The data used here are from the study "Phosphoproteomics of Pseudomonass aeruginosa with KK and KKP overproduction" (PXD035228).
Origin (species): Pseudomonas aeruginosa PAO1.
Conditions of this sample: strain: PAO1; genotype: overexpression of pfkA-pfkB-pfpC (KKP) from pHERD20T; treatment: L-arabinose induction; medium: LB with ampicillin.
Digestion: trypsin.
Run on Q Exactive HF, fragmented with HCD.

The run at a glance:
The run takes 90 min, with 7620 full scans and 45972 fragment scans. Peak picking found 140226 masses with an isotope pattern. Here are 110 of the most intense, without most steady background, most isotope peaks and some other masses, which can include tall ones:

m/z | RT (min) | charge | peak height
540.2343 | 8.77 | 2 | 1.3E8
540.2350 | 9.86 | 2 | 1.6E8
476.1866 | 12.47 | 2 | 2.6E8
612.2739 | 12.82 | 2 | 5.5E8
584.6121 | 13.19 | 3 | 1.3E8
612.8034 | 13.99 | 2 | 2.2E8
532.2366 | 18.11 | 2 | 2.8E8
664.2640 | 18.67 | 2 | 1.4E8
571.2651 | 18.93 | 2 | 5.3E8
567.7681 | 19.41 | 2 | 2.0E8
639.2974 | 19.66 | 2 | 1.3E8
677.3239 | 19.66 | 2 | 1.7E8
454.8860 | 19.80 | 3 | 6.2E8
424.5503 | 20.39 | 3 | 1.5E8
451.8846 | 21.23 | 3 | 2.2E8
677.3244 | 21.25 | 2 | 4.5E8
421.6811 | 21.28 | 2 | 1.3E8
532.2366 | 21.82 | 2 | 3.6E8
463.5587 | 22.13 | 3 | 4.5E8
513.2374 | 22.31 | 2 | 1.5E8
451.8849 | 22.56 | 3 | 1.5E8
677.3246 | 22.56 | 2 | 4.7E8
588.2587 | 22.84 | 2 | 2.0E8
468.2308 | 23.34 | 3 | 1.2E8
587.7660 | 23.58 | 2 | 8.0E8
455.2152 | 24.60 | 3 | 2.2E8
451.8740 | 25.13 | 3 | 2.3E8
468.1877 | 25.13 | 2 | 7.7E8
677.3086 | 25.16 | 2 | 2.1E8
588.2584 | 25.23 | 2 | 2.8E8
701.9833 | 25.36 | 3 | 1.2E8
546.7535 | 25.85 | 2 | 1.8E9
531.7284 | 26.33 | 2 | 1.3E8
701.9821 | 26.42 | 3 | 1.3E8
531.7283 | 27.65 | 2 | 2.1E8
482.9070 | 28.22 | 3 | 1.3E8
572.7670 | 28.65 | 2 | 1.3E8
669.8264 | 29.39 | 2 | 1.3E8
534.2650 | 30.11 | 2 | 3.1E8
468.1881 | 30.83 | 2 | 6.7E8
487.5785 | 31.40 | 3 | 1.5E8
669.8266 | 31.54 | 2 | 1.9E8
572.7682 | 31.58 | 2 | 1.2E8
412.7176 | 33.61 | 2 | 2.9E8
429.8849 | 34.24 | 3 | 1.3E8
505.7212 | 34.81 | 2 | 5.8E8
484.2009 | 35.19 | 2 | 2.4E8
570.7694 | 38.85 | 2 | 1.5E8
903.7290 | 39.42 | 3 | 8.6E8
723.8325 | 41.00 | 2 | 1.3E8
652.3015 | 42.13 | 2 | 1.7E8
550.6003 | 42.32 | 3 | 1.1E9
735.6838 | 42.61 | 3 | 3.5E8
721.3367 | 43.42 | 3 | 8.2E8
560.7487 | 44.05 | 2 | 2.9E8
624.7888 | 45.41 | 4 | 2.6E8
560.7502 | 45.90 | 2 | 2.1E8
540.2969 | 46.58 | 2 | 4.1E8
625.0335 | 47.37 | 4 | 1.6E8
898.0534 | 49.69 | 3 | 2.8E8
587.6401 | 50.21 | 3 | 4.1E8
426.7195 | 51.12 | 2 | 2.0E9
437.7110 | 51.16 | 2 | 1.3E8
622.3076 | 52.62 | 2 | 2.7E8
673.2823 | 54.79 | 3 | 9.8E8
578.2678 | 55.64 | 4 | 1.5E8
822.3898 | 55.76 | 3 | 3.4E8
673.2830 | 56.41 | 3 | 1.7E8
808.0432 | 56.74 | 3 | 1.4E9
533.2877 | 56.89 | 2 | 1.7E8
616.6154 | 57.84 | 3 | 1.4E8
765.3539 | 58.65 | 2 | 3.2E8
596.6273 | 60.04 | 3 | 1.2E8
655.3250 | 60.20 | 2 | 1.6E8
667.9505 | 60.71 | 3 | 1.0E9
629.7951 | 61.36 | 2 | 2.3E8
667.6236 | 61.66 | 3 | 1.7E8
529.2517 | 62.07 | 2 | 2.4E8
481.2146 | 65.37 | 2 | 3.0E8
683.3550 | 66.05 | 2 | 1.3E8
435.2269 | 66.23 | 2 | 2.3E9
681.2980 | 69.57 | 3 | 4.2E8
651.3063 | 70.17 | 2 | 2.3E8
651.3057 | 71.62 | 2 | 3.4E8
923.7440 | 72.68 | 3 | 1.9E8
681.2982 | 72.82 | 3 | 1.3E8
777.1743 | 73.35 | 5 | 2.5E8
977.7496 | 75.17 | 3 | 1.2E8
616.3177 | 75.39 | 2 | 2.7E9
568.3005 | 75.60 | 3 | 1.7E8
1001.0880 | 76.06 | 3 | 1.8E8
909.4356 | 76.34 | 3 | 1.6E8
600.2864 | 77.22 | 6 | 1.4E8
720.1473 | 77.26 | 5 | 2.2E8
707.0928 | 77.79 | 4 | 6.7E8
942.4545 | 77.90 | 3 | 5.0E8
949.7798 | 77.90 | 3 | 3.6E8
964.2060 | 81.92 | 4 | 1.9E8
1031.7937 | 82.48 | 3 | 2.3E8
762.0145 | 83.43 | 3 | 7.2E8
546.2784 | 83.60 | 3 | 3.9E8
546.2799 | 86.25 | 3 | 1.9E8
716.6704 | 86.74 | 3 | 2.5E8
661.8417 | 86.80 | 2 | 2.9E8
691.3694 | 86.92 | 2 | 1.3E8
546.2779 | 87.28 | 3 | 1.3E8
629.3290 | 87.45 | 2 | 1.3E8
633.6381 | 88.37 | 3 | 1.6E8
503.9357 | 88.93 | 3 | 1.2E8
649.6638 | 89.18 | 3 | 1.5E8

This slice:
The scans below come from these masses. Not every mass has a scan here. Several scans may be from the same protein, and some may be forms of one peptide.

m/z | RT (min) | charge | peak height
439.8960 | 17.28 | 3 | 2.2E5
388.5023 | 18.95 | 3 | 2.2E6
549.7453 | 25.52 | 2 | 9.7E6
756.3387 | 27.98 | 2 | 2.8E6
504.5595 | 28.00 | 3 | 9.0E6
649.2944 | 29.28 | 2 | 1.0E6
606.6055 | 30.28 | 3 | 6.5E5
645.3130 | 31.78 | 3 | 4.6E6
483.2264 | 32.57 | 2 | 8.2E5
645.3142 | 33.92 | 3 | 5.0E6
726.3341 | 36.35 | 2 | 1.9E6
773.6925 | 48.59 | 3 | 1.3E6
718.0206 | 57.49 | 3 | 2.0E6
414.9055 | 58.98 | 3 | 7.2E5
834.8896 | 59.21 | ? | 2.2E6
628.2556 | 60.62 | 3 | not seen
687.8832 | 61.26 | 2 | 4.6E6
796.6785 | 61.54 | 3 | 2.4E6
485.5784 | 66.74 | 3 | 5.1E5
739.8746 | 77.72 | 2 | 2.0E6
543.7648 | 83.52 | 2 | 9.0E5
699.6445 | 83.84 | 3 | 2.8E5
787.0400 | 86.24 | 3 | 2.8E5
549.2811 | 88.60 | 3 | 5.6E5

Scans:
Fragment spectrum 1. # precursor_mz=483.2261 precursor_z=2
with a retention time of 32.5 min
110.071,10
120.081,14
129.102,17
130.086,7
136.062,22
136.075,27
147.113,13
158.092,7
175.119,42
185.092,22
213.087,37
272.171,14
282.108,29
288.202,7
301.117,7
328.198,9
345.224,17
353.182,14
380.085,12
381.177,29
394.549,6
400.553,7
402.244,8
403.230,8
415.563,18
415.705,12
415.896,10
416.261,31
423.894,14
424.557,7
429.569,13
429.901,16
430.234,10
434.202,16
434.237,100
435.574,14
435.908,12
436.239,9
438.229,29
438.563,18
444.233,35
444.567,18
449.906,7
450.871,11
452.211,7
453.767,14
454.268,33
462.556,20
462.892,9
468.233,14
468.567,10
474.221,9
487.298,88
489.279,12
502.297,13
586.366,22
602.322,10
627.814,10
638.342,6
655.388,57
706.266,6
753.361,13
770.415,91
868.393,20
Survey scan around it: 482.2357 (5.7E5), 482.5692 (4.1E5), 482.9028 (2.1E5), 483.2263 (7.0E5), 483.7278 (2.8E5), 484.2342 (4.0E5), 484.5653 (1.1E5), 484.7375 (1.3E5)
Proposed peptide: PDS(ph)VAAGLR 99%
Protein: endopeptidase La (PA4576, Q9HVK8)
Labelled peaks: y1 = 175.12, y2 = 288.20, y3 = 345.22, y4 = 416.26, y5 = 487.30, y6 = 586.37, y7 = 753.36, y8 = 868.39, b2 = 213.09, b3 = 380.09, y1-NH3 = 158.09, y3-NH3 = 328.20, y7-H3PO4 = 655.39, y8-H3PO4 = 770.42, b3-H3PO4 = 282.11, b4-H3PO4 = 381.18, b5-H3PO4 = 452.21, a2 = 185.09, precursor-H3PO4²⁺ = 434.24, precursor-H2O²⁺ = 474.22

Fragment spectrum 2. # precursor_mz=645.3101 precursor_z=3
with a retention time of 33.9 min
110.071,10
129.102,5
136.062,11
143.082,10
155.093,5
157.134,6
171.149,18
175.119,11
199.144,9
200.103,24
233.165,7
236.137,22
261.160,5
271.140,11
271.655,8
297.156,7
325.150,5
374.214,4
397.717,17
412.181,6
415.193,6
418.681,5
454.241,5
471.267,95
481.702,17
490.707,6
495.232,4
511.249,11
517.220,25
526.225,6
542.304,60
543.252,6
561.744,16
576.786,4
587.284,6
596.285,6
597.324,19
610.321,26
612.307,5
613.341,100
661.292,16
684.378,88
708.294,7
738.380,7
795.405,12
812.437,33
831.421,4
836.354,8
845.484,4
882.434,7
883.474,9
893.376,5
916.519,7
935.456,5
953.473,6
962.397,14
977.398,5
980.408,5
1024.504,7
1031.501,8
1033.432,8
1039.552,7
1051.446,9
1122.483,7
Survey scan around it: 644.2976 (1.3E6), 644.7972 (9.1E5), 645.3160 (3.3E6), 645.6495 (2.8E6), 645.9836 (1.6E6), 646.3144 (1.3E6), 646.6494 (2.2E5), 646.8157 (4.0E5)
Proposed peptide: VVDNT(ph)VQGSAAQAAAPAQR 99%
Protein: Cell division protein FtsZ (ftsZ, P47204)
Labelled peaks: y1 = 175.12, y3 = 374.21, y4 = 471.27, y4²⁺ = 236.14, y5 = 542.30, y5²⁺ = 271.66, y6 = 613.34, y7 = 684.38, y8 = 812.44, y9 = 883.47, b2 = 199.14, b6 = 708.29, b7 = 836.35, b8 = 893.38, b9 = 980.41, b10 = 1051.45, b11 = 1122.48, y4-NH3 = 454.24, b5-H3PO4 = 511.25, b6-H3PO4 = 610.32, b7-H3PO4 = 738.38, b8-H3PO4 = 795.41, b9-H3PO4 = 882.43, b9-H2O = 962.40, b10-H3PO4 = 953.47, b10-H2O = 1033.43, b11-H3PO4 = 1024.50, a2 = 171.15, int. AA = 143.08, int. AQ = 200.10, int. AAQ = 271.14, int. PAQ = 297.16

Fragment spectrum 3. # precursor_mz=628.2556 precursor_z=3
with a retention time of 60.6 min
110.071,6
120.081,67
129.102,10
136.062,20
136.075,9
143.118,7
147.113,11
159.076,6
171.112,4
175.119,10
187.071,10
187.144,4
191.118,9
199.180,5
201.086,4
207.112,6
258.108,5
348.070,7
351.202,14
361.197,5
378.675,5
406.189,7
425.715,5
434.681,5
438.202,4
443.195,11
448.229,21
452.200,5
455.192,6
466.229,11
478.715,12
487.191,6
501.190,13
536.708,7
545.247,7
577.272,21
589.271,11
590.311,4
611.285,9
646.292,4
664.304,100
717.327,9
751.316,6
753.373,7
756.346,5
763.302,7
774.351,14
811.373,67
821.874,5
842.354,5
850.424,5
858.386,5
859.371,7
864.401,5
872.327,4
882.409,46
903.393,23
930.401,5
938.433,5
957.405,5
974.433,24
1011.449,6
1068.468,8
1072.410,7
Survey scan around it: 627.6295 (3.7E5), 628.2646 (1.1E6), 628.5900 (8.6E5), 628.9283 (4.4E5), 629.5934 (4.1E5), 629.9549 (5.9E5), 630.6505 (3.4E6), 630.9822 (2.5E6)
Proposed peptide: T(ph)SRFDQGEAFSESWR 50%; TS(ph)RFDQGEAFSESWR 40%
Same sequence; the site is what is uncertain.
Protein: Tim44-like domain-containing protein (PA5528, Q9HT45)
Labelled peaks for the first candidate: y1 = 175.12, y2 = 361.20, y3 = 448.23, y4 = 577.27, y5 = 664.30, y6 = 811.37, y6²⁺ = 406.19, y7 = 882.41, y8 = 1011.45, y9 = 1068.47, b7 = 872.33, b8²⁺ = 501.19, b9 = 1072.41, b9²⁺ = 536.71, y5-H2O = 646.29, y7-H2O = 864.40, b5-H3PO4 = 589.27, b6-H3PO4 = 717.33, b7-H3PO4 = 774.35, b8-H3PO4 = 903.39, b8-H3PO4²⁺ = 452.20, b9-H3PO4 = 974.43, int. GE-CO = 159.08, int. GE = 187.07, int. EA = 201.09, int. GEA = 258.11, imm(F) = 120.08

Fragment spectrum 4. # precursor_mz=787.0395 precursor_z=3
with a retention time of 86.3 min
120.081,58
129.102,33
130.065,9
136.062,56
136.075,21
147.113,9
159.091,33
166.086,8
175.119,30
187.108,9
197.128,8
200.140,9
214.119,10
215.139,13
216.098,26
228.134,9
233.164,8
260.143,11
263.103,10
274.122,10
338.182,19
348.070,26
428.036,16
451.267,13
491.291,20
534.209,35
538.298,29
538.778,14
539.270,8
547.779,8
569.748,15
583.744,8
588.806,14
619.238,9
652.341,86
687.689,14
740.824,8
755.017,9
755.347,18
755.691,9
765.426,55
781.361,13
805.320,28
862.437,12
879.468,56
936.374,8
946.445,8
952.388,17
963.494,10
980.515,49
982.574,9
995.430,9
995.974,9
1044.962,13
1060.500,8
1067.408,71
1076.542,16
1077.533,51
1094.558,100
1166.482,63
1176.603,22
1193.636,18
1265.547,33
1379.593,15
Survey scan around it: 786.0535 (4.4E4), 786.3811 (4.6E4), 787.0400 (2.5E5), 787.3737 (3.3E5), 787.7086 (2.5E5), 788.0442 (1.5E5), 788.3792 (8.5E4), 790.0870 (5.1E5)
Proposed peptide: MKDDEWFDVVNTNLNSLYR 99%
Protein: 3-oxoacyl-[acyl-carrier-protein] reductase FabG (fabG, O54438)
Labelled peaks: y1 = 175.12, y2 = 338.18, y3 = 451.27, y4 = 538.30, y5 = 652.34, y6 = 765.43, y7 = 879.47, y8 = 980.52, y9 = 1094.56, y9²⁺ = 547.78, y10 = 1193.64, b2 = 260.14, b5 = 619.24, b6 = 805.32, b7 = 952.39, b8 = 1067.41, b8²⁺ = 534.21, b9 = 1166.48, b9²⁺ = 583.74, b10 = 1265.55, b11 = 1379.59, b12²⁺ = 740.82, y7-NH3 = 862.44, y8-NH3 = 963.49, y9-H2O = 1076.54, y9-NH3 = 1077.53, y9-H2O²⁺ = 538.78, y9-NH3²⁺ = 539.27, y10-NH3 = 1176.60, y10-NH3²⁺ = 588.81, precursor-NH3³⁺ = 781.36, int. NL-CO = 200.14, int. VN = 214.12, int. NT = 216.10, int. NL = 228.13, int. FD = 263.10, imm(F) = 120.08, imm(Y) = 136.08, imm(W) = 159.09

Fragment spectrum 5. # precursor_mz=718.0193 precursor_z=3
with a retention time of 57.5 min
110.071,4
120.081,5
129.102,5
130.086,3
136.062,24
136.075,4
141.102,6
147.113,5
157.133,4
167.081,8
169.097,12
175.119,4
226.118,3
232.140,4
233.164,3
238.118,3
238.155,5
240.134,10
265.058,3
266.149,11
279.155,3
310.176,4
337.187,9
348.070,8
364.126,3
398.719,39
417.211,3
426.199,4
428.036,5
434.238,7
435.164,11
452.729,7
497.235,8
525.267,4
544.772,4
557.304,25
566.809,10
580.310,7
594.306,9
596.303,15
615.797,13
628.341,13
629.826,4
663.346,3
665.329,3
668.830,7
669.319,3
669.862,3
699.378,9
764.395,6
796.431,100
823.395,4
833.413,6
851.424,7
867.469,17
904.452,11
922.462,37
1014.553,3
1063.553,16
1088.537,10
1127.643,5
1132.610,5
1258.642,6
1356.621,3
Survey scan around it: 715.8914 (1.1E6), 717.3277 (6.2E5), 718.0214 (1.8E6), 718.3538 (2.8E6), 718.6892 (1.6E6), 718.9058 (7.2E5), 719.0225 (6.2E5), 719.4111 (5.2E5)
Proposed peptide: VPQAEAPASAPS(ph)VAPAAPVEGR 99%
Protein: Protein TonB (PA4679, Q9HVB6)
Labelled peaks: y1 = 175.12, y2 = 232.14, y5 = 557.30, y5²⁺ = 279.16, y6 = 628.34, y7 = 699.38, y8 = 796.43, y8²⁺ = 398.72, y9 = 867.47, y9²⁺ = 434.24, y12²⁺ = 615.80, b5 = 525.27, b6 = 596.30, b8 = 764.40, b9 = 851.42, b10 = 922.46, b14 = 1356.62, y12-H3PO4 = 1132.61, y12-H3PO4²⁺ = 566.81, b9-H2O = 833.41, b10-H2O = 904.45, b12-H3PO4 = 1088.54, b14-H3PO4 = 1258.64, int. AP-CO = 141.10, int. AP = 169.10, int. PQ = 226.12, int. APA = 240.13, int. PS(ph) = 265.06, int. PAAP = 337.19, int. PS(ph)V = 364.13, int. PQAE = 426.20, int. APS(ph)V = 435.16, int. PQAEA = 497.24

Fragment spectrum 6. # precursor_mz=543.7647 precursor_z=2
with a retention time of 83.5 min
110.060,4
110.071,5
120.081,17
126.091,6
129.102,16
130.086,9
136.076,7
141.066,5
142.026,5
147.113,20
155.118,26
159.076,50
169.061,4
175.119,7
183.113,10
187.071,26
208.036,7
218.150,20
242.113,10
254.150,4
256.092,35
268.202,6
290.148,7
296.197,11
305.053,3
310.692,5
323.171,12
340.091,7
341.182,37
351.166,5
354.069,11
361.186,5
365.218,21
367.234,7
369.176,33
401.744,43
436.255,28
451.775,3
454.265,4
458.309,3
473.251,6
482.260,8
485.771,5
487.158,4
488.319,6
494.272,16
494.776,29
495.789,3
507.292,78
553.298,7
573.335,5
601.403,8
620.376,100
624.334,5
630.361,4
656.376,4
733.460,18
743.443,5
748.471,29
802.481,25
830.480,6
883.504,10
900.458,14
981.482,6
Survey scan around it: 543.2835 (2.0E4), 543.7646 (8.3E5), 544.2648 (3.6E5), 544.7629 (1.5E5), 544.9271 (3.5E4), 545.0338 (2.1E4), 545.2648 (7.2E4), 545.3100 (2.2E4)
Proposed peptide: DAS(ph)LLAAFAK 99%
Protein: Cell division protein FtsZ (ftsZ, P47204)
Labelled peaks: y1 = 147.11, y2 = 218.15, y3 = 365.22, y4 = 436.26, y5 = 507.29, y5²⁺ = 254.15, y6 = 620.38, y6²⁺ = 310.69, y7 = 733.46, y7²⁺ = 367.23, y8 = 900.46, b2 = 187.07, b3 = 354.07, y1-H2O = 129.10, y1-NH3 = 130.09, y8-H3PO4 = 802.48, y8-H3PO4²⁺ = 401.74, b2-H2O = 169.06, b3-H3PO4 = 256.09, b4-H3PO4 = 369.18, b5-H3PO4 = 482.26, b6-H3PO4 = 553.30, b7-H3PO4 = 624.33, a2 = 159.08, precursor-H3PO4²⁺ = 494.78, int. AAF = 290.15, int. AAFA = 361.19, imm(F) = 120.08

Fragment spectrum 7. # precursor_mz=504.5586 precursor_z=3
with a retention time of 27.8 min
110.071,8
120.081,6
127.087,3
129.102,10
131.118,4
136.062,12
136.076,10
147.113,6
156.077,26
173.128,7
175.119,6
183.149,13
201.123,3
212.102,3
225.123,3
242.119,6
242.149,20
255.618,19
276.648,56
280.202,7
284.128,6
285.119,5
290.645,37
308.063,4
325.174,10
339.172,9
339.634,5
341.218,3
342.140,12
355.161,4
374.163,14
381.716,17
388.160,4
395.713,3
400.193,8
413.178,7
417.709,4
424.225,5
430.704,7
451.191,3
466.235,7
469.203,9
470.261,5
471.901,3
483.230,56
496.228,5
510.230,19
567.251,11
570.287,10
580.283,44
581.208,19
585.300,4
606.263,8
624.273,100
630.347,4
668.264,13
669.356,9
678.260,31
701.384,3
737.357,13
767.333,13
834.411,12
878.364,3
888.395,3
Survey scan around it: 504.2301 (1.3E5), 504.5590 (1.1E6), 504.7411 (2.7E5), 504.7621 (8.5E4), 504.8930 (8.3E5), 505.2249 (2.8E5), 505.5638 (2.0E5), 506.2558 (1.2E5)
Proposed peptide: RENT(ph)PPIGGPAGEH 99%
Protein: ATP-dependent zinc metalloprotease FtsH (ftsH, Q9HV48)
Labelled peaks: y1 = 156.08, y2 = 285.12, y3 = 342.14, y4 = 413.18, y5 = 510.23, y5²⁺ = 255.62, y6 = 567.25, y6²⁺ = 284.13, y7 = 624.27, y8 = 737.36, y9 = 834.41, y9²⁺ = 417.71, y10²⁺ = 466.24, b3 = 400.19, b4 = 581.21, b5 = 678.26, b5²⁺ = 339.63, b6²⁺ = 388.16, b7 = 888.40, y7-H2O = 606.26, b4-H3PO4 = 483.23, b4-H3PO4²⁺ = 242.12, b5-H3PO4 = 580.28, b5-H3PO4²⁺ = 290.65, b6-H3PO4²⁺ = 339.17, b7-H3PO4²⁺ = 395.71, b8-H3PO4²⁺ = 424.23, precursor-H3PO4³⁺ = 471.90, int. GGP = 212.10, int. PAGE = 355.16, imm(H) = 110.07

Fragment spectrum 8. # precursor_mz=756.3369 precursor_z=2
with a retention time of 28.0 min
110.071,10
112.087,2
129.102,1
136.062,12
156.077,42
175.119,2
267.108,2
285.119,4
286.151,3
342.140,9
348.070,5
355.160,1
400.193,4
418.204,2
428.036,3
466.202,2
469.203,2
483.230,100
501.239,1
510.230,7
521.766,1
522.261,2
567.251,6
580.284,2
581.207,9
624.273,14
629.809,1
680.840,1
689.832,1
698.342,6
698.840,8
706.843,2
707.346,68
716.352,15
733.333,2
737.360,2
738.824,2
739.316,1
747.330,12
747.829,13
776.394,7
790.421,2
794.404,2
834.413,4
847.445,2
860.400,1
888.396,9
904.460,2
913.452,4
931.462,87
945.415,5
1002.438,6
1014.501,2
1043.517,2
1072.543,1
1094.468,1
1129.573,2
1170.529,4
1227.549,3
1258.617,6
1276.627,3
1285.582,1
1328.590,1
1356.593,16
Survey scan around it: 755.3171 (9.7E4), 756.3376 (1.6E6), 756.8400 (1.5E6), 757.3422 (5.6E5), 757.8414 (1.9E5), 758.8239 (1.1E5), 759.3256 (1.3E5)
Same neutral mass as scan 7, in a different charge state and at about the same time. Shared peaks include scan 7's y1, y2, y3, y5, y6, y7, y8 and y9.
Proposed peptide: RENT(ph)PPIGGPAGEH 99%
Protein: ATP-dependent zinc metalloprotease FtsH (ftsH, Q9HV48)
Labelled peaks: y1 = 156.08, y2 = 285.12, y3 = 342.14, y5 = 510.23, y6 = 567.25, y7 = 624.27, y8 = 737.36, y9 = 834.41, y10 = 931.46, b2 = 286.15, b3 = 400.19, b4 = 581.21, b7 = 888.40, b8 = 945.42, b9 = 1002.44, b11 = 1170.53, b12 = 1227.55, b13 = 1356.59, y2-H2O = 267.11, y10-H2O = 913.45, y11-H3PO4 = 1014.50, y11-H2O = 1094.47, b4-H3PO4 = 483.23, b5-H3PO4 = 580.28, b7-H3PO4 = 790.42, b8-H3PO4 = 847.45, b9-H3PO4 = 904.46, b11-H3PO4 = 1072.54, b12-H3PO4 = 1129.57, b13-H3PO4 = 1258.62, b13-H3PO4²⁺ = 629.81, a7 = 860.40, a13 = 1328.59, precursor-H3PO4²⁺ = 707.35, precursor-H2O²⁺ = 747.33, int. PAGE = 355.16, imm(H) = 110.07, imm(R-NH3) = 112.09, precursor-H2O²⁺ 13C = 747.83

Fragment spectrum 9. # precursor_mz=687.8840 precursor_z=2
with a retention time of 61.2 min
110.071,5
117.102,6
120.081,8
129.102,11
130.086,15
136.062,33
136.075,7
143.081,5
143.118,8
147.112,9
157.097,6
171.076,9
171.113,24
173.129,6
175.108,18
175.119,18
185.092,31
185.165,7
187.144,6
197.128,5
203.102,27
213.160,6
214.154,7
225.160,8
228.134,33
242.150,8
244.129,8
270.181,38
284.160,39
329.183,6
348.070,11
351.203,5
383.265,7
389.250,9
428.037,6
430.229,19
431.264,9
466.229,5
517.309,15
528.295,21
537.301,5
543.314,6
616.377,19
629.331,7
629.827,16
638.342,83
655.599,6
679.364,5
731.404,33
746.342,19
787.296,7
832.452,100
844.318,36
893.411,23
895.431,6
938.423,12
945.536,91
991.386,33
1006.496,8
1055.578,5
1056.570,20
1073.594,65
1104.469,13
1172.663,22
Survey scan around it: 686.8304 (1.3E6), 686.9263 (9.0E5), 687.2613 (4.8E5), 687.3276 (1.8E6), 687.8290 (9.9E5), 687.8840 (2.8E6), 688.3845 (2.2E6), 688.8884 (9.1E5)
Proposed peptide: TTVQLTDVQTLR 99%
Protein: ferroxidase (PA4880, Q9HUT3)
Labelled peaks: y1 = 175.12, y3 = 389.25, y4 = 517.31, y5 = 616.38, y6 = 731.40, y7 = 832.45, y8 = 945.54, y9 = 1073.59, y9²⁺ = 537.30, y10 = 1172.66, b2 = 203.10, b4 = 430.23, b5 = 543.31, y9-H2O = 1055.58, y9-NH3 = 1056.57, y9-H2O²⁺ = 528.30, b2-H2O = 185.09, b3-H2O = 284.16, a2 = 175.11, precursor-NH3²⁺ = 679.36, int. QL-CO = 214.15, int. VQ = 228.13, int. QL = 242.15, int. TVQ = 329.18

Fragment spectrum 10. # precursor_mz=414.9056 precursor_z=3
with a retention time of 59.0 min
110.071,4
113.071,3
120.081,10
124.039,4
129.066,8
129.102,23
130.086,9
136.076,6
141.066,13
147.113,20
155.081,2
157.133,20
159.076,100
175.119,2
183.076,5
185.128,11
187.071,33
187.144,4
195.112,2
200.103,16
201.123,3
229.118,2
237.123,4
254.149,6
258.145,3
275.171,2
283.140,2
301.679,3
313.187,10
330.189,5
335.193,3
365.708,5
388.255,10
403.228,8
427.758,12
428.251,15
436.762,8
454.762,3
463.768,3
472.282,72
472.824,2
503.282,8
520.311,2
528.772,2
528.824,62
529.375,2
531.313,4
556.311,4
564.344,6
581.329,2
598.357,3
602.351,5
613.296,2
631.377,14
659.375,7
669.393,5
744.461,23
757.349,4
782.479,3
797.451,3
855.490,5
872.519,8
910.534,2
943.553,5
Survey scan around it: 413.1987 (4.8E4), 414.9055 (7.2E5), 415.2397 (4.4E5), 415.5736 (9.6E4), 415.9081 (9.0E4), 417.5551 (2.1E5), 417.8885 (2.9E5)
Proposed peptide: DALAQLKDLQK 99%
Protein: Ribosome-recycling factor (frr, O82853)
Labelled peaks: y1 = 147.11, y2 = 275.17, y3 = 388.26, y4 = 503.28, y5 = 631.38, y6 = 744.46, y7 = 872.52, y7²⁺ = 436.76, y8 = 943.55, y8²⁺ = 472.28, y9²⁺ = 528.82, y10²⁺ = 564.34, b2 = 187.07, y1-H2O = 129.10, y1-NH3 = 130.09, y2-NH3 = 258.15, y7-NH3 = 855.49, y7-H2O²⁺ = 427.76, y7-NH3²⁺ = 428.25, y8-NH3²⁺ = 463.77, y9-NH3²⁺ = 520.31, a2 = 159.08, int. AL-CO = 157.13, int. AL = 185.13, int. AQ = 200.10, int. DL-CO = 201.12, int. DL = 229.12, int. LAQ = 313.19

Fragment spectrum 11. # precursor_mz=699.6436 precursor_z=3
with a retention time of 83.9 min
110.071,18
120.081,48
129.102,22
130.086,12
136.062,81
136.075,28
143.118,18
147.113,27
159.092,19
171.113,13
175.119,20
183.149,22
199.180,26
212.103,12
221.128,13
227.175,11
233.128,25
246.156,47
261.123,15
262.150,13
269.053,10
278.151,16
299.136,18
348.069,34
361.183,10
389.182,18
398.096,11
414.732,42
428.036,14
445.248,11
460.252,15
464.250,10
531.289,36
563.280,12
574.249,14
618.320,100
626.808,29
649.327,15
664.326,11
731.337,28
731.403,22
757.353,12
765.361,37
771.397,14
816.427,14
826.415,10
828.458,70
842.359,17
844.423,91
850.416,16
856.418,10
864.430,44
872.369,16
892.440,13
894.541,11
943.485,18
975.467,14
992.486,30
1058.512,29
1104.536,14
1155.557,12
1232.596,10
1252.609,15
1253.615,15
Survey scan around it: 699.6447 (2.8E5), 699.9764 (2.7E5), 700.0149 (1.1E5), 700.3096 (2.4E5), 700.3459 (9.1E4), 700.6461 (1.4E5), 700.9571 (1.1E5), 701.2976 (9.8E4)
Proposed peptide: S(ph)TEPNSPFVDDPLSAVDAR 70%; ST(ph)EPNSPFVDDPLSAVDAR 25%
Same sequence; the site is what is uncertain.
Protein: UPF0502 protein PA3453 (PA3453, Q9HYF3) (or a close relative)
Labelled peaks for the first candidate: y1 = 175.12, y2 = 246.16, y3 = 361.18, y4 = 460.25, y5 = 531.29, y6 = 618.32, y7 = 731.40, y8 = 828.46, y8²⁺ = 414.73, y9 = 943.49, y10 = 1058.51, y16²⁺ = 850.42, b2 = 269.05, b3 = 398.10, int. PNS = 299.14, int. PFVDD = 574.25, imm(F) = 120.08

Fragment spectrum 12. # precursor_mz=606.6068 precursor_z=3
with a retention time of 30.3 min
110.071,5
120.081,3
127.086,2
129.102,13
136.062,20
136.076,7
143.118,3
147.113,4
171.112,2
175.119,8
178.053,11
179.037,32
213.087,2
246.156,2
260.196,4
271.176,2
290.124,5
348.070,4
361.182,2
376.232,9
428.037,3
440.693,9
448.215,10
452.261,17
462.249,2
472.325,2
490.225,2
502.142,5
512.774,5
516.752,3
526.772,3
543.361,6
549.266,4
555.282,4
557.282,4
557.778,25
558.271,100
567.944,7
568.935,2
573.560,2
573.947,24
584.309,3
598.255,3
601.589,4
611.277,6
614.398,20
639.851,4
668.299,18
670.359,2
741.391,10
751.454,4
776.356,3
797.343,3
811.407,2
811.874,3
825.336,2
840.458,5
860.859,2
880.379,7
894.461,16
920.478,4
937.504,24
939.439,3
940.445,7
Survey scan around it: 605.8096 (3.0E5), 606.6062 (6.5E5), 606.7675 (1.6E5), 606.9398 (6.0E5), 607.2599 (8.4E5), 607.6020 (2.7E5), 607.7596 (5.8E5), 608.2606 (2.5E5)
Proposed peptide: KNIQEGAVT(ph)EGYSADR 99%
Protein: ferroxidase (PA4880, Q9HUT3)
Labelled peaks: y1 = 175.12, y3 = 361.18, y4 = 448.22, y5 = 611.28, y6 = 668.30, y7 = 797.34, b7 = 741.39, b8 = 840.46, y8-H3PO4 = 880.38, y8-H3PO4²⁺ = 440.69, y9-H3PO4²⁺ = 490.23, b9-H3PO4²⁺ = 462.25, b10-H3PO4²⁺ = 526.77, b11-H3PO4²⁺ = 555.28, precursor-H3PO4³⁺ = 573.95, imm(Y) = 136.08

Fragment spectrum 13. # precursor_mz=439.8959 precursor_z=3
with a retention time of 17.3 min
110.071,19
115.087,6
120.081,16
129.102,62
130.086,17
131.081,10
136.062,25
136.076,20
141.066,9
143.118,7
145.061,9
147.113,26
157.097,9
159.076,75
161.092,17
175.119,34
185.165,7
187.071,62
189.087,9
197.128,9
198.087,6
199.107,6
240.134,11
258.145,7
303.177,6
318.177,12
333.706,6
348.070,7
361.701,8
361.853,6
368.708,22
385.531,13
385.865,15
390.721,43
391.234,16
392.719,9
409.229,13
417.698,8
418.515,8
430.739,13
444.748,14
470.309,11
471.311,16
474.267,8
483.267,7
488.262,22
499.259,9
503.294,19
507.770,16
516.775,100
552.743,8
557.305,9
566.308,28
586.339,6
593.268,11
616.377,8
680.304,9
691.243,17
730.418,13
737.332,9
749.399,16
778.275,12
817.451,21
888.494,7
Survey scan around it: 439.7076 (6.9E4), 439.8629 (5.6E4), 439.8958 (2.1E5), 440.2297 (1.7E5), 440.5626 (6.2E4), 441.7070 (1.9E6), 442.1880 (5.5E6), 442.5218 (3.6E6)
Proposed peptide: DAVGSASNLGKGNK 99%
Protein: Delta-aminolevulinic acid dehydratase (hemB, Q59643)
Labelled peaks: y1 = 147.11, y2²⁺ = 131.08, y3 = 318.18, y5 = 503.29, y6 = 616.38, y7 = 730.42, y8 = 817.45, y8²⁺ = 409.23, y9 = 888.49, y9²⁺ = 444.75, y10²⁺ = 488.26, y11²⁺ = 516.78, y12²⁺ = 566.31, b2 = 187.07, y1-H2O = 129.10, y1-NH3 = 130.09, y11-H2O²⁺ = 507.77, y12-H2O²⁺ = 557.31, a2 = 159.08, a3 = 258.15, int. GS = 145.06, int. VG = 157.10

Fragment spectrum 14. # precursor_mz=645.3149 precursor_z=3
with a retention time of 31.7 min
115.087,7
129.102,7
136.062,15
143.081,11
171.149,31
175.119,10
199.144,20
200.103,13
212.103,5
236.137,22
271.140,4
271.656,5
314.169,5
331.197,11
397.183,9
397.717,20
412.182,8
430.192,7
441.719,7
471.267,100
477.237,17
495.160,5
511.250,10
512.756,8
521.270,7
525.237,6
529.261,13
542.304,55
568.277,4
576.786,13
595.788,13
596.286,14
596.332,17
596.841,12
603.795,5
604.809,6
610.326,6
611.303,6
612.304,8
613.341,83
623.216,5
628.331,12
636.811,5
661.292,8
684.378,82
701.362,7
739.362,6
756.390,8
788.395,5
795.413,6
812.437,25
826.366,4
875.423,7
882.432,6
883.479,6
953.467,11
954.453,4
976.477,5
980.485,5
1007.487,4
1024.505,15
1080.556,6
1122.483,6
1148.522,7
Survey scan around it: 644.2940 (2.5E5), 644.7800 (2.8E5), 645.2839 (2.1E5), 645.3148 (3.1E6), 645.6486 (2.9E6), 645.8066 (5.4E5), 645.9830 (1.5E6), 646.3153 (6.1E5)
The same precursor as scan 2, but 2 min earlier. A modification may sit on another residue here, which would move the fragments between the two sites. The peaks in common include scan 2's y4, y4²⁺, y5, y5²⁺, y6, y7, y8 and y9.
Proposed peptide: VVDNTVQGS(ph)AAQAAAPAQR 90%
Protein: Cell division protein FtsZ (ftsZ, P47204)
Labelled peaks: y1 = 175.12, y4 = 471.27, y4²⁺ = 236.14, y5 = 542.30, y5²⁺ = 271.66, y6 = 613.34, y7 = 684.38, y8 = 812.44, y9 = 883.48, b2 = 199.14, b3 = 314.17, b5 = 529.26, b6 = 628.33, b7 = 756.39, b11 = 1122.48, y12-H3PO4 = 1080.56, y13-H3PO4²⁺ = 604.81, b5-H2O = 511.25, b6-NH3 = 611.30, b7-NH3 = 739.36, b9-H3PO4 = 882.43, b10-H3PO4 = 953.47, b11-H3PO4 = 1024.51, a2 = 171.15, int. AA-CO = 115.09, int. AA = 143.08, int. AQ = 200.10, int. AAQ = 271.14, int. VDNT = 430.19

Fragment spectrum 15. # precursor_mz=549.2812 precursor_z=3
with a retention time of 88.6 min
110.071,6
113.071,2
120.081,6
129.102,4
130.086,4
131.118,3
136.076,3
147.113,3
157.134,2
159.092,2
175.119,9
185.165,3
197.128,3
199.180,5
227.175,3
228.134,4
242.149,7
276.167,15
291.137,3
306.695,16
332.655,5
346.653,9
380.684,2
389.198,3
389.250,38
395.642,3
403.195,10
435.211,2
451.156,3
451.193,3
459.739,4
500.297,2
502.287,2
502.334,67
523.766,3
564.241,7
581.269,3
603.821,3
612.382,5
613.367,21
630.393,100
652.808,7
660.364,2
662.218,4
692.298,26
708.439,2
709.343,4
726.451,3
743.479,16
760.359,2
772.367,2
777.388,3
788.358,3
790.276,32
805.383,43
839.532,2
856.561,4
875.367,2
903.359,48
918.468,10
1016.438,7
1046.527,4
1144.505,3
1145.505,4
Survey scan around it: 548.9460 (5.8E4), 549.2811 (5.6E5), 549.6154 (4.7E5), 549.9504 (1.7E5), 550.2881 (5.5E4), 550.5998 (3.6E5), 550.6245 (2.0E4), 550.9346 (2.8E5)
Proposed peptide: S(ph)DEHLQLLQLLTR 99%
Protein: phosphoenolpyruvate--protein phosphotransferase (fruI, Q9HY55)
Labelled peaks: y1 = 175.12, y2 = 276.17, y3 = 389.25, y4 = 502.33, y5 = 630.39, y6 = 743.48, y7 = 856.56, b5 = 662.22, b6 = 790.28, b6²⁺ = 395.64, b7 = 903.36, b8 = 1016.44, b9 = 1144.51, y5-H2O = 612.38, y5-NH3 = 613.37, y5-H2O²⁺ = 306.70, y6-NH3 = 726.45, y7-NH3 = 839.53, b4-H3PO4 = 451.16, b5-H3PO4 = 564.24, b6-H3PO4 = 692.30, b6-H3PO4²⁺ = 346.65, b7-H3PO4 = 805.38, b7-H3PO4²⁺ = 403.20, b8-H3PO4 = 918.47, b8-H3PO4²⁺ = 459.74, b9-H3PO4 = 1046.53, b9-H3PO4²⁺ = 523.77, a7 = 875.37, int. LL-CO = 199.18, int. LL = 227.18, int. LQ = 242.15, imm(H) = 110.07, b9 13C = 1145.51

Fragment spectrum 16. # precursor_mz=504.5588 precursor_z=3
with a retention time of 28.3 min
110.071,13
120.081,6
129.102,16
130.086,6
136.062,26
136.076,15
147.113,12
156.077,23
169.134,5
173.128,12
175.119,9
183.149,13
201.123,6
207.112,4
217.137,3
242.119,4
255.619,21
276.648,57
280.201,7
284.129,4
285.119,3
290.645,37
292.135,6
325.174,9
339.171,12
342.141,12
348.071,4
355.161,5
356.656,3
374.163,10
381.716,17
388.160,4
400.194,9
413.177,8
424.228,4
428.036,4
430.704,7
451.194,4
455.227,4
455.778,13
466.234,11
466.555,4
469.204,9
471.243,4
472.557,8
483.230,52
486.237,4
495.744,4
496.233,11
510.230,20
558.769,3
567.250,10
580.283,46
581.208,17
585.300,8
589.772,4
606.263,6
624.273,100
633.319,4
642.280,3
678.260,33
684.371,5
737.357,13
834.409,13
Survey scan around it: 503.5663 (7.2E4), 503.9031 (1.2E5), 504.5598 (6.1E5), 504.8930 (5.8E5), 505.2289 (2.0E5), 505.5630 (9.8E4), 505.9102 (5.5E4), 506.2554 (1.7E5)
The same precursor as scan 7. Shared peaks include scan 7's y5, y5²⁺, y6, y6²⁺, y7, y8, y9 and y10²⁺.
Proposed peptide: RENT(ph)PPIGGPAGEH 99%
Protein: ATP-dependent zinc metalloprotease FtsH (ftsH, Q9HV48)
Labelled peaks: y1 = 156.08, y2 = 285.12, y3 = 342.14, y4 = 413.18, y5 = 510.23, y5²⁺ = 255.62, y6 = 567.25, y6²⁺ = 284.13, y7 = 624.27, y8 = 737.36, y9 = 834.41, y10²⁺ = 466.23, b3 = 400.19, b4 = 581.21, b5 = 678.26, b6²⁺ = 388.16, y7-H2O = 606.26, b4-H3PO4 = 483.23, b4-H3PO4²⁺ = 242.12, b5-H3PO4 = 580.28, b5-H3PO4²⁺ = 290.65, b6-H3PO4²⁺ = 339.17, b8-H3PO4²⁺ = 424.23, int. PAGE = 355.16, imm(H) = 110.07

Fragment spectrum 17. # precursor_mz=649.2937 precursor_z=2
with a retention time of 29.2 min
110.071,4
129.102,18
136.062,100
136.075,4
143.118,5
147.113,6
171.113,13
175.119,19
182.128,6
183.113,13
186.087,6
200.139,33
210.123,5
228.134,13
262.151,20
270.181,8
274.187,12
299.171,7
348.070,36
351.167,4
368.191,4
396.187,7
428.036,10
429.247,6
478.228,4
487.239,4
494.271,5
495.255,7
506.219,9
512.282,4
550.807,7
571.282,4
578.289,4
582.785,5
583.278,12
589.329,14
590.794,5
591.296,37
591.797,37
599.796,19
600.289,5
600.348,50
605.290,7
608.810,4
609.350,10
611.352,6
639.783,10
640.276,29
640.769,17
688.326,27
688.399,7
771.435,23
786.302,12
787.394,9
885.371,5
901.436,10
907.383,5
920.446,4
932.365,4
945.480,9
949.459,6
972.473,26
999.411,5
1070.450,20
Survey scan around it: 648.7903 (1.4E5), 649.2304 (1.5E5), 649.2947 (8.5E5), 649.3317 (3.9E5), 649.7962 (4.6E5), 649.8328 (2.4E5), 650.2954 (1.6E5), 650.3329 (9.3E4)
Proposed peptide: QVANVT(ph)VEDSR 99%
Protein: Ribosome-recycling factor (frr, O82853)
Labelled peaks: y1 = 175.12, y2 = 262.15, y4 = 506.22, y5 = 605.29, y6 = 786.30, y7 = 885.37, y8 = 999.41, y9 = 1070.45, b2 = 228.13, b3 = 299.17, b5 = 512.28, y6-H3PO4 = 688.33, y7-H3PO4 = 787.39, y8-H3PO4 = 901.44, y9-H3PO4 = 972.47, b2-H2O = 210.12, b4-NH3 = 396.19, b5-H2O = 494.27, b5-NH3 = 495.26, a2 = 200.14

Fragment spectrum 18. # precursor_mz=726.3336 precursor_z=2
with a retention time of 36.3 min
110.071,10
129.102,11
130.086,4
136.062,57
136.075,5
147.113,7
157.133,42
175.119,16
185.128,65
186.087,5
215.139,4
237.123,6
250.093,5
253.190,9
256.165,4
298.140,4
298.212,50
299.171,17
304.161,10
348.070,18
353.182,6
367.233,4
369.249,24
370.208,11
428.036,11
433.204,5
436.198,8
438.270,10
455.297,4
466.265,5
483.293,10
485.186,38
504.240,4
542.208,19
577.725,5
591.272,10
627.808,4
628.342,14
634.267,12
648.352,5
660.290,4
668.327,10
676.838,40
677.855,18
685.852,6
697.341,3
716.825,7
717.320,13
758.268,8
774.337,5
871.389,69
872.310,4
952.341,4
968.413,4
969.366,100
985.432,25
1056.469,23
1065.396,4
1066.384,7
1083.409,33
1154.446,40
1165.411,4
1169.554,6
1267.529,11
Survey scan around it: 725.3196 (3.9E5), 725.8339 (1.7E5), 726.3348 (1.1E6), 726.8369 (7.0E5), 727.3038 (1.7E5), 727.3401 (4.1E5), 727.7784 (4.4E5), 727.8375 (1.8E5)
Proposed peptide: AIIANPNS(ph)SAEER 95%
Protein: Small ribosomal subunit protein uS14 (rpsN, Q9HWE8)
Labelled peaks: y1 = 175.12, y2 = 304.16, y3 = 433.20, y4 = 504.24, y5 = 591.27, y6 = 758.27, y7 = 872.31, y8 = 969.37, y8²⁺ = 485.19, y9 = 1083.41, y9²⁺ = 542.21, y10 = 1154.45, y10²⁺ = 577.73, y11 = 1267.53, y11²⁺ = 634.27, b2 = 185.13, b3 = 298.21, b4 = 369.25, b5 = 483.29, y6-H3PO4 = 660.29, y7-H3PO4 = 774.34, y8-H3PO4 = 871.39, y8-NH3 = 952.34, y8-H3PO4²⁺ = 436.20, y9-H3PO4 = 985.43, y9-H2O = 1065.40, y9-NH3 = 1066.38, y10-H3PO4 = 1056.47, y11-H3PO4 = 1169.55, b5-NH3 = 466.27, a2 = 157.13, a5 = 455.30, precursor-H2O²⁺ = 717.32, int. AN = 186.09, int. IAN = 299.17

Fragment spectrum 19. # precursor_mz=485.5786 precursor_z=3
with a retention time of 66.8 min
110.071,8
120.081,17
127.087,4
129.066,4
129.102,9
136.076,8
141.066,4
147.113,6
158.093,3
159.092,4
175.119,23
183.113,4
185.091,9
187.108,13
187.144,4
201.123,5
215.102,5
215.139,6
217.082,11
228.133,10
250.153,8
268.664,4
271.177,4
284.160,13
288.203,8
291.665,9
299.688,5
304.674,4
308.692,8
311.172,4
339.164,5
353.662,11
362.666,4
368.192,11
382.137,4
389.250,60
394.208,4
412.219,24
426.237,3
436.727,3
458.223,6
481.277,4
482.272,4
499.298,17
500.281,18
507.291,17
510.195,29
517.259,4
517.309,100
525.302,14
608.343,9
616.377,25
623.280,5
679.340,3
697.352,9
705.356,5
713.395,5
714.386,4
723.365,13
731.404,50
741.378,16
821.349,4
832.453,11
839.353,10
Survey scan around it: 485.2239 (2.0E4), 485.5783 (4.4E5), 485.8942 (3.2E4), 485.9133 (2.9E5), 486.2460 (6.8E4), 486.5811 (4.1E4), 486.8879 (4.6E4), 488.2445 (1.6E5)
Compared with scan 9, this peptide measures about 79.96 Da heavier. Shared peaks include that scan's y1, y3, y4, y5, y6 and y7. Shifted by that mass: that scan's b4 to 510.20, b5 to 623.28.
Proposed peptide: T(ph)TVQLTDVQTLR 60%; TT(ph)VQLTDVQTLR 40%
Same sequence; the site is what is uncertain.
Protein: ferroxidase (PA4880, Q9HUT3)
Labelled peaks for the first candidate: y1 = 175.12, y2 = 288.20, y3 = 389.25, y4 = 517.31, y5 = 616.38, y5²⁺ = 308.69, y6 = 731.40, y7 = 832.45, b3 = 382.14, b4 = 510.20, b5 = 623.28, b7 = 839.35, y1-NH3 = 158.09, y2-NH3 = 271.18, y4-H2O = 499.30, y4-NH3 = 500.28, y4-H2O²⁺ = 250.15, y5-H2O²⁺ = 299.69, y6-H2O = 713.40, b2-H3PO4 = 185.09, b3-H3PO4 = 284.16, b4-H3PO4 = 412.22, b5-H3PO4 = 525.30, b7-H3PO4 = 741.38, b7-H2O = 821.35, int. TV-H2O = 183.11, int. DV-CO = 187.11, int. LT-CO = 187.14, int. TV = 201.12, int. DV = 215.10, int. LT = 215.14, int. TD = 217.08, int. VQ = 228.13, int. QLTD = 458.22

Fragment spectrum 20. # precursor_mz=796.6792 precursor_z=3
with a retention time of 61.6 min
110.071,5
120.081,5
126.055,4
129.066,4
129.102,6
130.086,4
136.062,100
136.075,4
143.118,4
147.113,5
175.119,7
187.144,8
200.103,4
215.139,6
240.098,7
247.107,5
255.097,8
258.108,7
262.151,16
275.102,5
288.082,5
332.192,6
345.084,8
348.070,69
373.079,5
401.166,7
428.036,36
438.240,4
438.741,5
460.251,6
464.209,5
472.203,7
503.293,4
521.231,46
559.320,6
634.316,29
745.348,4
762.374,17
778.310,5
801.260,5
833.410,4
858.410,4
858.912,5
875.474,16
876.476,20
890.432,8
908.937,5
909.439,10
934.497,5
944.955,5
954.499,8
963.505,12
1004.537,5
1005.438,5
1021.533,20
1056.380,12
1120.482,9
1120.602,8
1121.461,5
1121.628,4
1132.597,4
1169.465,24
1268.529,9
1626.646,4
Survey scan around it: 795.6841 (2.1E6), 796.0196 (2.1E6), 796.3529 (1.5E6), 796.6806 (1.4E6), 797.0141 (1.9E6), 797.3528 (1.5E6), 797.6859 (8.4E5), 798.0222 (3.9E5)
Proposed peptide: (ac)-SY(ph)YQHPSAIVDDGAQIGSDSR 70%; (ac)-SYY(ph)QHPSAIVDDGAQIGSDSR 25%
Same sequence; the site is what is uncertain.
Protein: UDP-2-acetamido-3-amino-2,3-dideoxy-D-glucuronate N-acetyltransferase (wbpD, G3XD01)
Labelled peaks for the first candidate: y1 = 175.12, y2 = 262.15, y4 = 464.21, y5 = 521.23, y6 = 634.32, y7 = 762.37, y8 = 833.41, y9 = 890.43, y11 = 1120.48, b2 = 373.08, b5 = 801.26, b8 = 1056.38, b9 = 1169.47, b10 = 1268.53, b13²⁺ = 778.31, b14 = 1626.65, y7-NH3 = 745.35, a2 = 345.08, int. DDG = 288.08, imm(H) = 110.07, imm(Y) = 136.08

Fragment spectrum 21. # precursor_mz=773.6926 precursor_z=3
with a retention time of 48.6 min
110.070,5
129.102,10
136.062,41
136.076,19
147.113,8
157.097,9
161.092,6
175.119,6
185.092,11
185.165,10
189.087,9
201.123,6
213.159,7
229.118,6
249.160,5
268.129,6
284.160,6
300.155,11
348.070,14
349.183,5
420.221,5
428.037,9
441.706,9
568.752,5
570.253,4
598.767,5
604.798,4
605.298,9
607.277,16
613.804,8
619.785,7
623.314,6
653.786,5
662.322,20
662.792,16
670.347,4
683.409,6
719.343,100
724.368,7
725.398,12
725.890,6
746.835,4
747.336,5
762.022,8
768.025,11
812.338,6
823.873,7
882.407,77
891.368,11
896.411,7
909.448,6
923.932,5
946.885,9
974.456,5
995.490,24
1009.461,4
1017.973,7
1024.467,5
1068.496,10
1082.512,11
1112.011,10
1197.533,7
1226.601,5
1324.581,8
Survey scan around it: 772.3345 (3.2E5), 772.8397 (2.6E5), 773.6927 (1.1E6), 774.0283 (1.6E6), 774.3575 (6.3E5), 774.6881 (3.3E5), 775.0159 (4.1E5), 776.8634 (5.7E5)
Proposed peptide: TSLGKT(ph)IQDDGQLYGGGQASSR 90%
Protein: UDP-2,3-diacetamido-2,3-dideoxy-D-glucuronate 2-epimerase (wbpI, G3XD61)
Labelled peaks: y1 = 175.12, y3 = 349.18, y4 = 420.22, y6 = 605.30, y7 = 662.32, y8 = 719.34, y9 = 882.41, y9²⁺ = 441.71, y10 = 995.49, y19²⁺ = 1009.46, b2 = 189.09, b8 = 909.45, b9 = 1024.47, b10²⁺ = 570.25, b11²⁺ = 598.77, b12 = 1324.58, b12²⁺ = 662.79, b3-H2O = 284.16, b7-H3PO4 = 683.41, b12-H3PO4 = 1226.60, b12-H3PO4²⁺ = 613.80, b12-H2O²⁺ = 653.79, b13-H3PO4²⁺ = 670.35, a2 = 161.09, int. SL = 201.12, imm(Y) = 136.08

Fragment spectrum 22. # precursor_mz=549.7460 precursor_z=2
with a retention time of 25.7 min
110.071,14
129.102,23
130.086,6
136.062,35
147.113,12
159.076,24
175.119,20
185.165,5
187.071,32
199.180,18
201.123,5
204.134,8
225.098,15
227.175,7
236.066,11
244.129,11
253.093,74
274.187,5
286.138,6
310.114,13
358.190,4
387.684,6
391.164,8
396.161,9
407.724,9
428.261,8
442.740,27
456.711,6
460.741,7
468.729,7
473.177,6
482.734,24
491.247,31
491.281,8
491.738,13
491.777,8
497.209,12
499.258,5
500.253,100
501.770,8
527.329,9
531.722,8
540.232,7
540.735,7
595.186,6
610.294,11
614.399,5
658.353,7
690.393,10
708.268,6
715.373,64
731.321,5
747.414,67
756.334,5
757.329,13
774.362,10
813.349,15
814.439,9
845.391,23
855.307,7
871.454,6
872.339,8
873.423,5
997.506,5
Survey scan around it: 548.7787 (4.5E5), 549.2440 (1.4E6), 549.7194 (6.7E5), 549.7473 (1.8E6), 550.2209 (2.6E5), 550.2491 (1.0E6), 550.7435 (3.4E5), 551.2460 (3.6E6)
Compared with scan 13, the neutral mass is about 219.19 Da lighter. The peaks in common include that scan's b2 and y1. Shifted by that mass, divided by the ion's charge: that scan's y12²⁺ to 456.71 (y9²⁺ here).
Proposed peptide: DAVGS(ph)ASNLGK 65%; DAVGSAS(ph)NLGK 35%
Same sequence; the site is what is uncertain.
Protein: Delta-aminolevulinic acid dehydratase (hemB, Q59643)
Labelled peaks for the first candidate: y1 = 147.11, y2 = 204.13, y7 = 756.33, y8 = 813.35, y9²⁺ = 456.71, b2 = 187.07, b3 = 286.14, y1-H2O = 129.10, y1-NH3 = 130.09, y7-H3PO4 = 658.35, y8-H3PO4 = 715.37, y8-H3PO4²⁺ = 358.19, y9-H3PO4 = 814.44, y9-H3PO4²⁺ = 407.72, a2 = 159.08, precursor-H2O²⁺ = 540.74

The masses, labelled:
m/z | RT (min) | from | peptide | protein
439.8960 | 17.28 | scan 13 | DAVGSASNLGKGNK | hemB
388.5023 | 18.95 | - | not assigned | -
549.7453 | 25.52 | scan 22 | DAVGS(ph)ASNLGK (site uncertain) | hemB
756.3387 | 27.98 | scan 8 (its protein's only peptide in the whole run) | RENT(ph)PPIGGPAGEH | ftsH (rests on one peptide)
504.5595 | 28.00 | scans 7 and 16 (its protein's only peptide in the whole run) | RENT(ph)PPIGGPAGEH | ftsH (rests on one peptide)
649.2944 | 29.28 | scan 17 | QVANVT(ph)VEDSR | frr
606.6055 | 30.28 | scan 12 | KNIQEGAVT(ph)EGYSADR | ferroxidase (Q9HUT3)
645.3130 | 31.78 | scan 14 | VVDNTVQGS(ph)AAQAAAPAQR | ftsZ
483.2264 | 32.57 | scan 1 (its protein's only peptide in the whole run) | PDS(ph)VAAGLR | endopeptidase La (Q9HVK8) (rests on one peptide)
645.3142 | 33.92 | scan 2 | VVDNT(ph)VQGSAAQAAAPAQR | ftsZ
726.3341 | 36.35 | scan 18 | AIIANPNS(ph)SAEER | rpsN
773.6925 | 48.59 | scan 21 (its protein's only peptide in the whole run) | TSLGKT(ph)IQDDGQLYGGGQASSR | wbpI (rests on one peptide)
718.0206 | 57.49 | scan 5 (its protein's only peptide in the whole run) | VPQAEAPASAPS(ph)VAPAAPVEGR | Protein TonB (Q9HVB6) (rests on one peptide)
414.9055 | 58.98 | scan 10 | DALAQLKDLQK | frr
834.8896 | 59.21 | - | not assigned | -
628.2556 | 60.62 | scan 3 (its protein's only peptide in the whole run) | T(ph)SRFDQGEAFSESWR (site uncertain) | Tim44-like domain-containing protein (Q9HT45) (rests on one peptide)
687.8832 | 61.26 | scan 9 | TTVQLTDVQTLR | ferroxidase (Q9HUT3)
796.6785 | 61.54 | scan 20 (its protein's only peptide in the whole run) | (ac)-SY(ph)YQHPSAIVDDGAQIGSDSR (site uncertain) | wbpD (rests on one peptide)
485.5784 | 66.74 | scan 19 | T(ph)TVQLTDVQTLR (site uncertain) | ferroxidase (Q9HUT3)
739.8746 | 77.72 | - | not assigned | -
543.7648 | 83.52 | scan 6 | DAS(ph)LLAAFAK | ftsZ
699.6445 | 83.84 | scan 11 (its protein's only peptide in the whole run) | S(ph)TEPNSPFVDDPLSAVDAR (site uncertain) | PA3453 (or a close relative) (rests on one peptide)
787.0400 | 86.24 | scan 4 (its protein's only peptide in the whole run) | MKDDEWFDVVNTNLNSLYR | fabG (rests on one peptide)
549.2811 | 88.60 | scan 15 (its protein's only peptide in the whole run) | S(ph)DEHLQLLQLLTR | fruI (rests on one peptide)

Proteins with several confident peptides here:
- Scans 2, 6 and 14: 2 peptides of Cell division protein FtsZ (ftsZ, P47204). These scans cover residues 176-185 and 326-344 of its 394 residues.
- Scans 9, 12 and 19: 2 peptides of ferroxidase (PA4880, Q9HUT3). These scans cover residues 2-13 and 18-33 of its 177 residues.
- Scans 10 and 17: 2 peptides of Ribosome-recycling factor (frr, O82853). These scans cover residues 53-63 and 134-144 of its 185 residues.
- Scans 13 and 22: 2 peptides of Delta-aminolevulinic acid dehydratase (hemB, Q59643). These scans cover residues 216-229 of its 337 residues.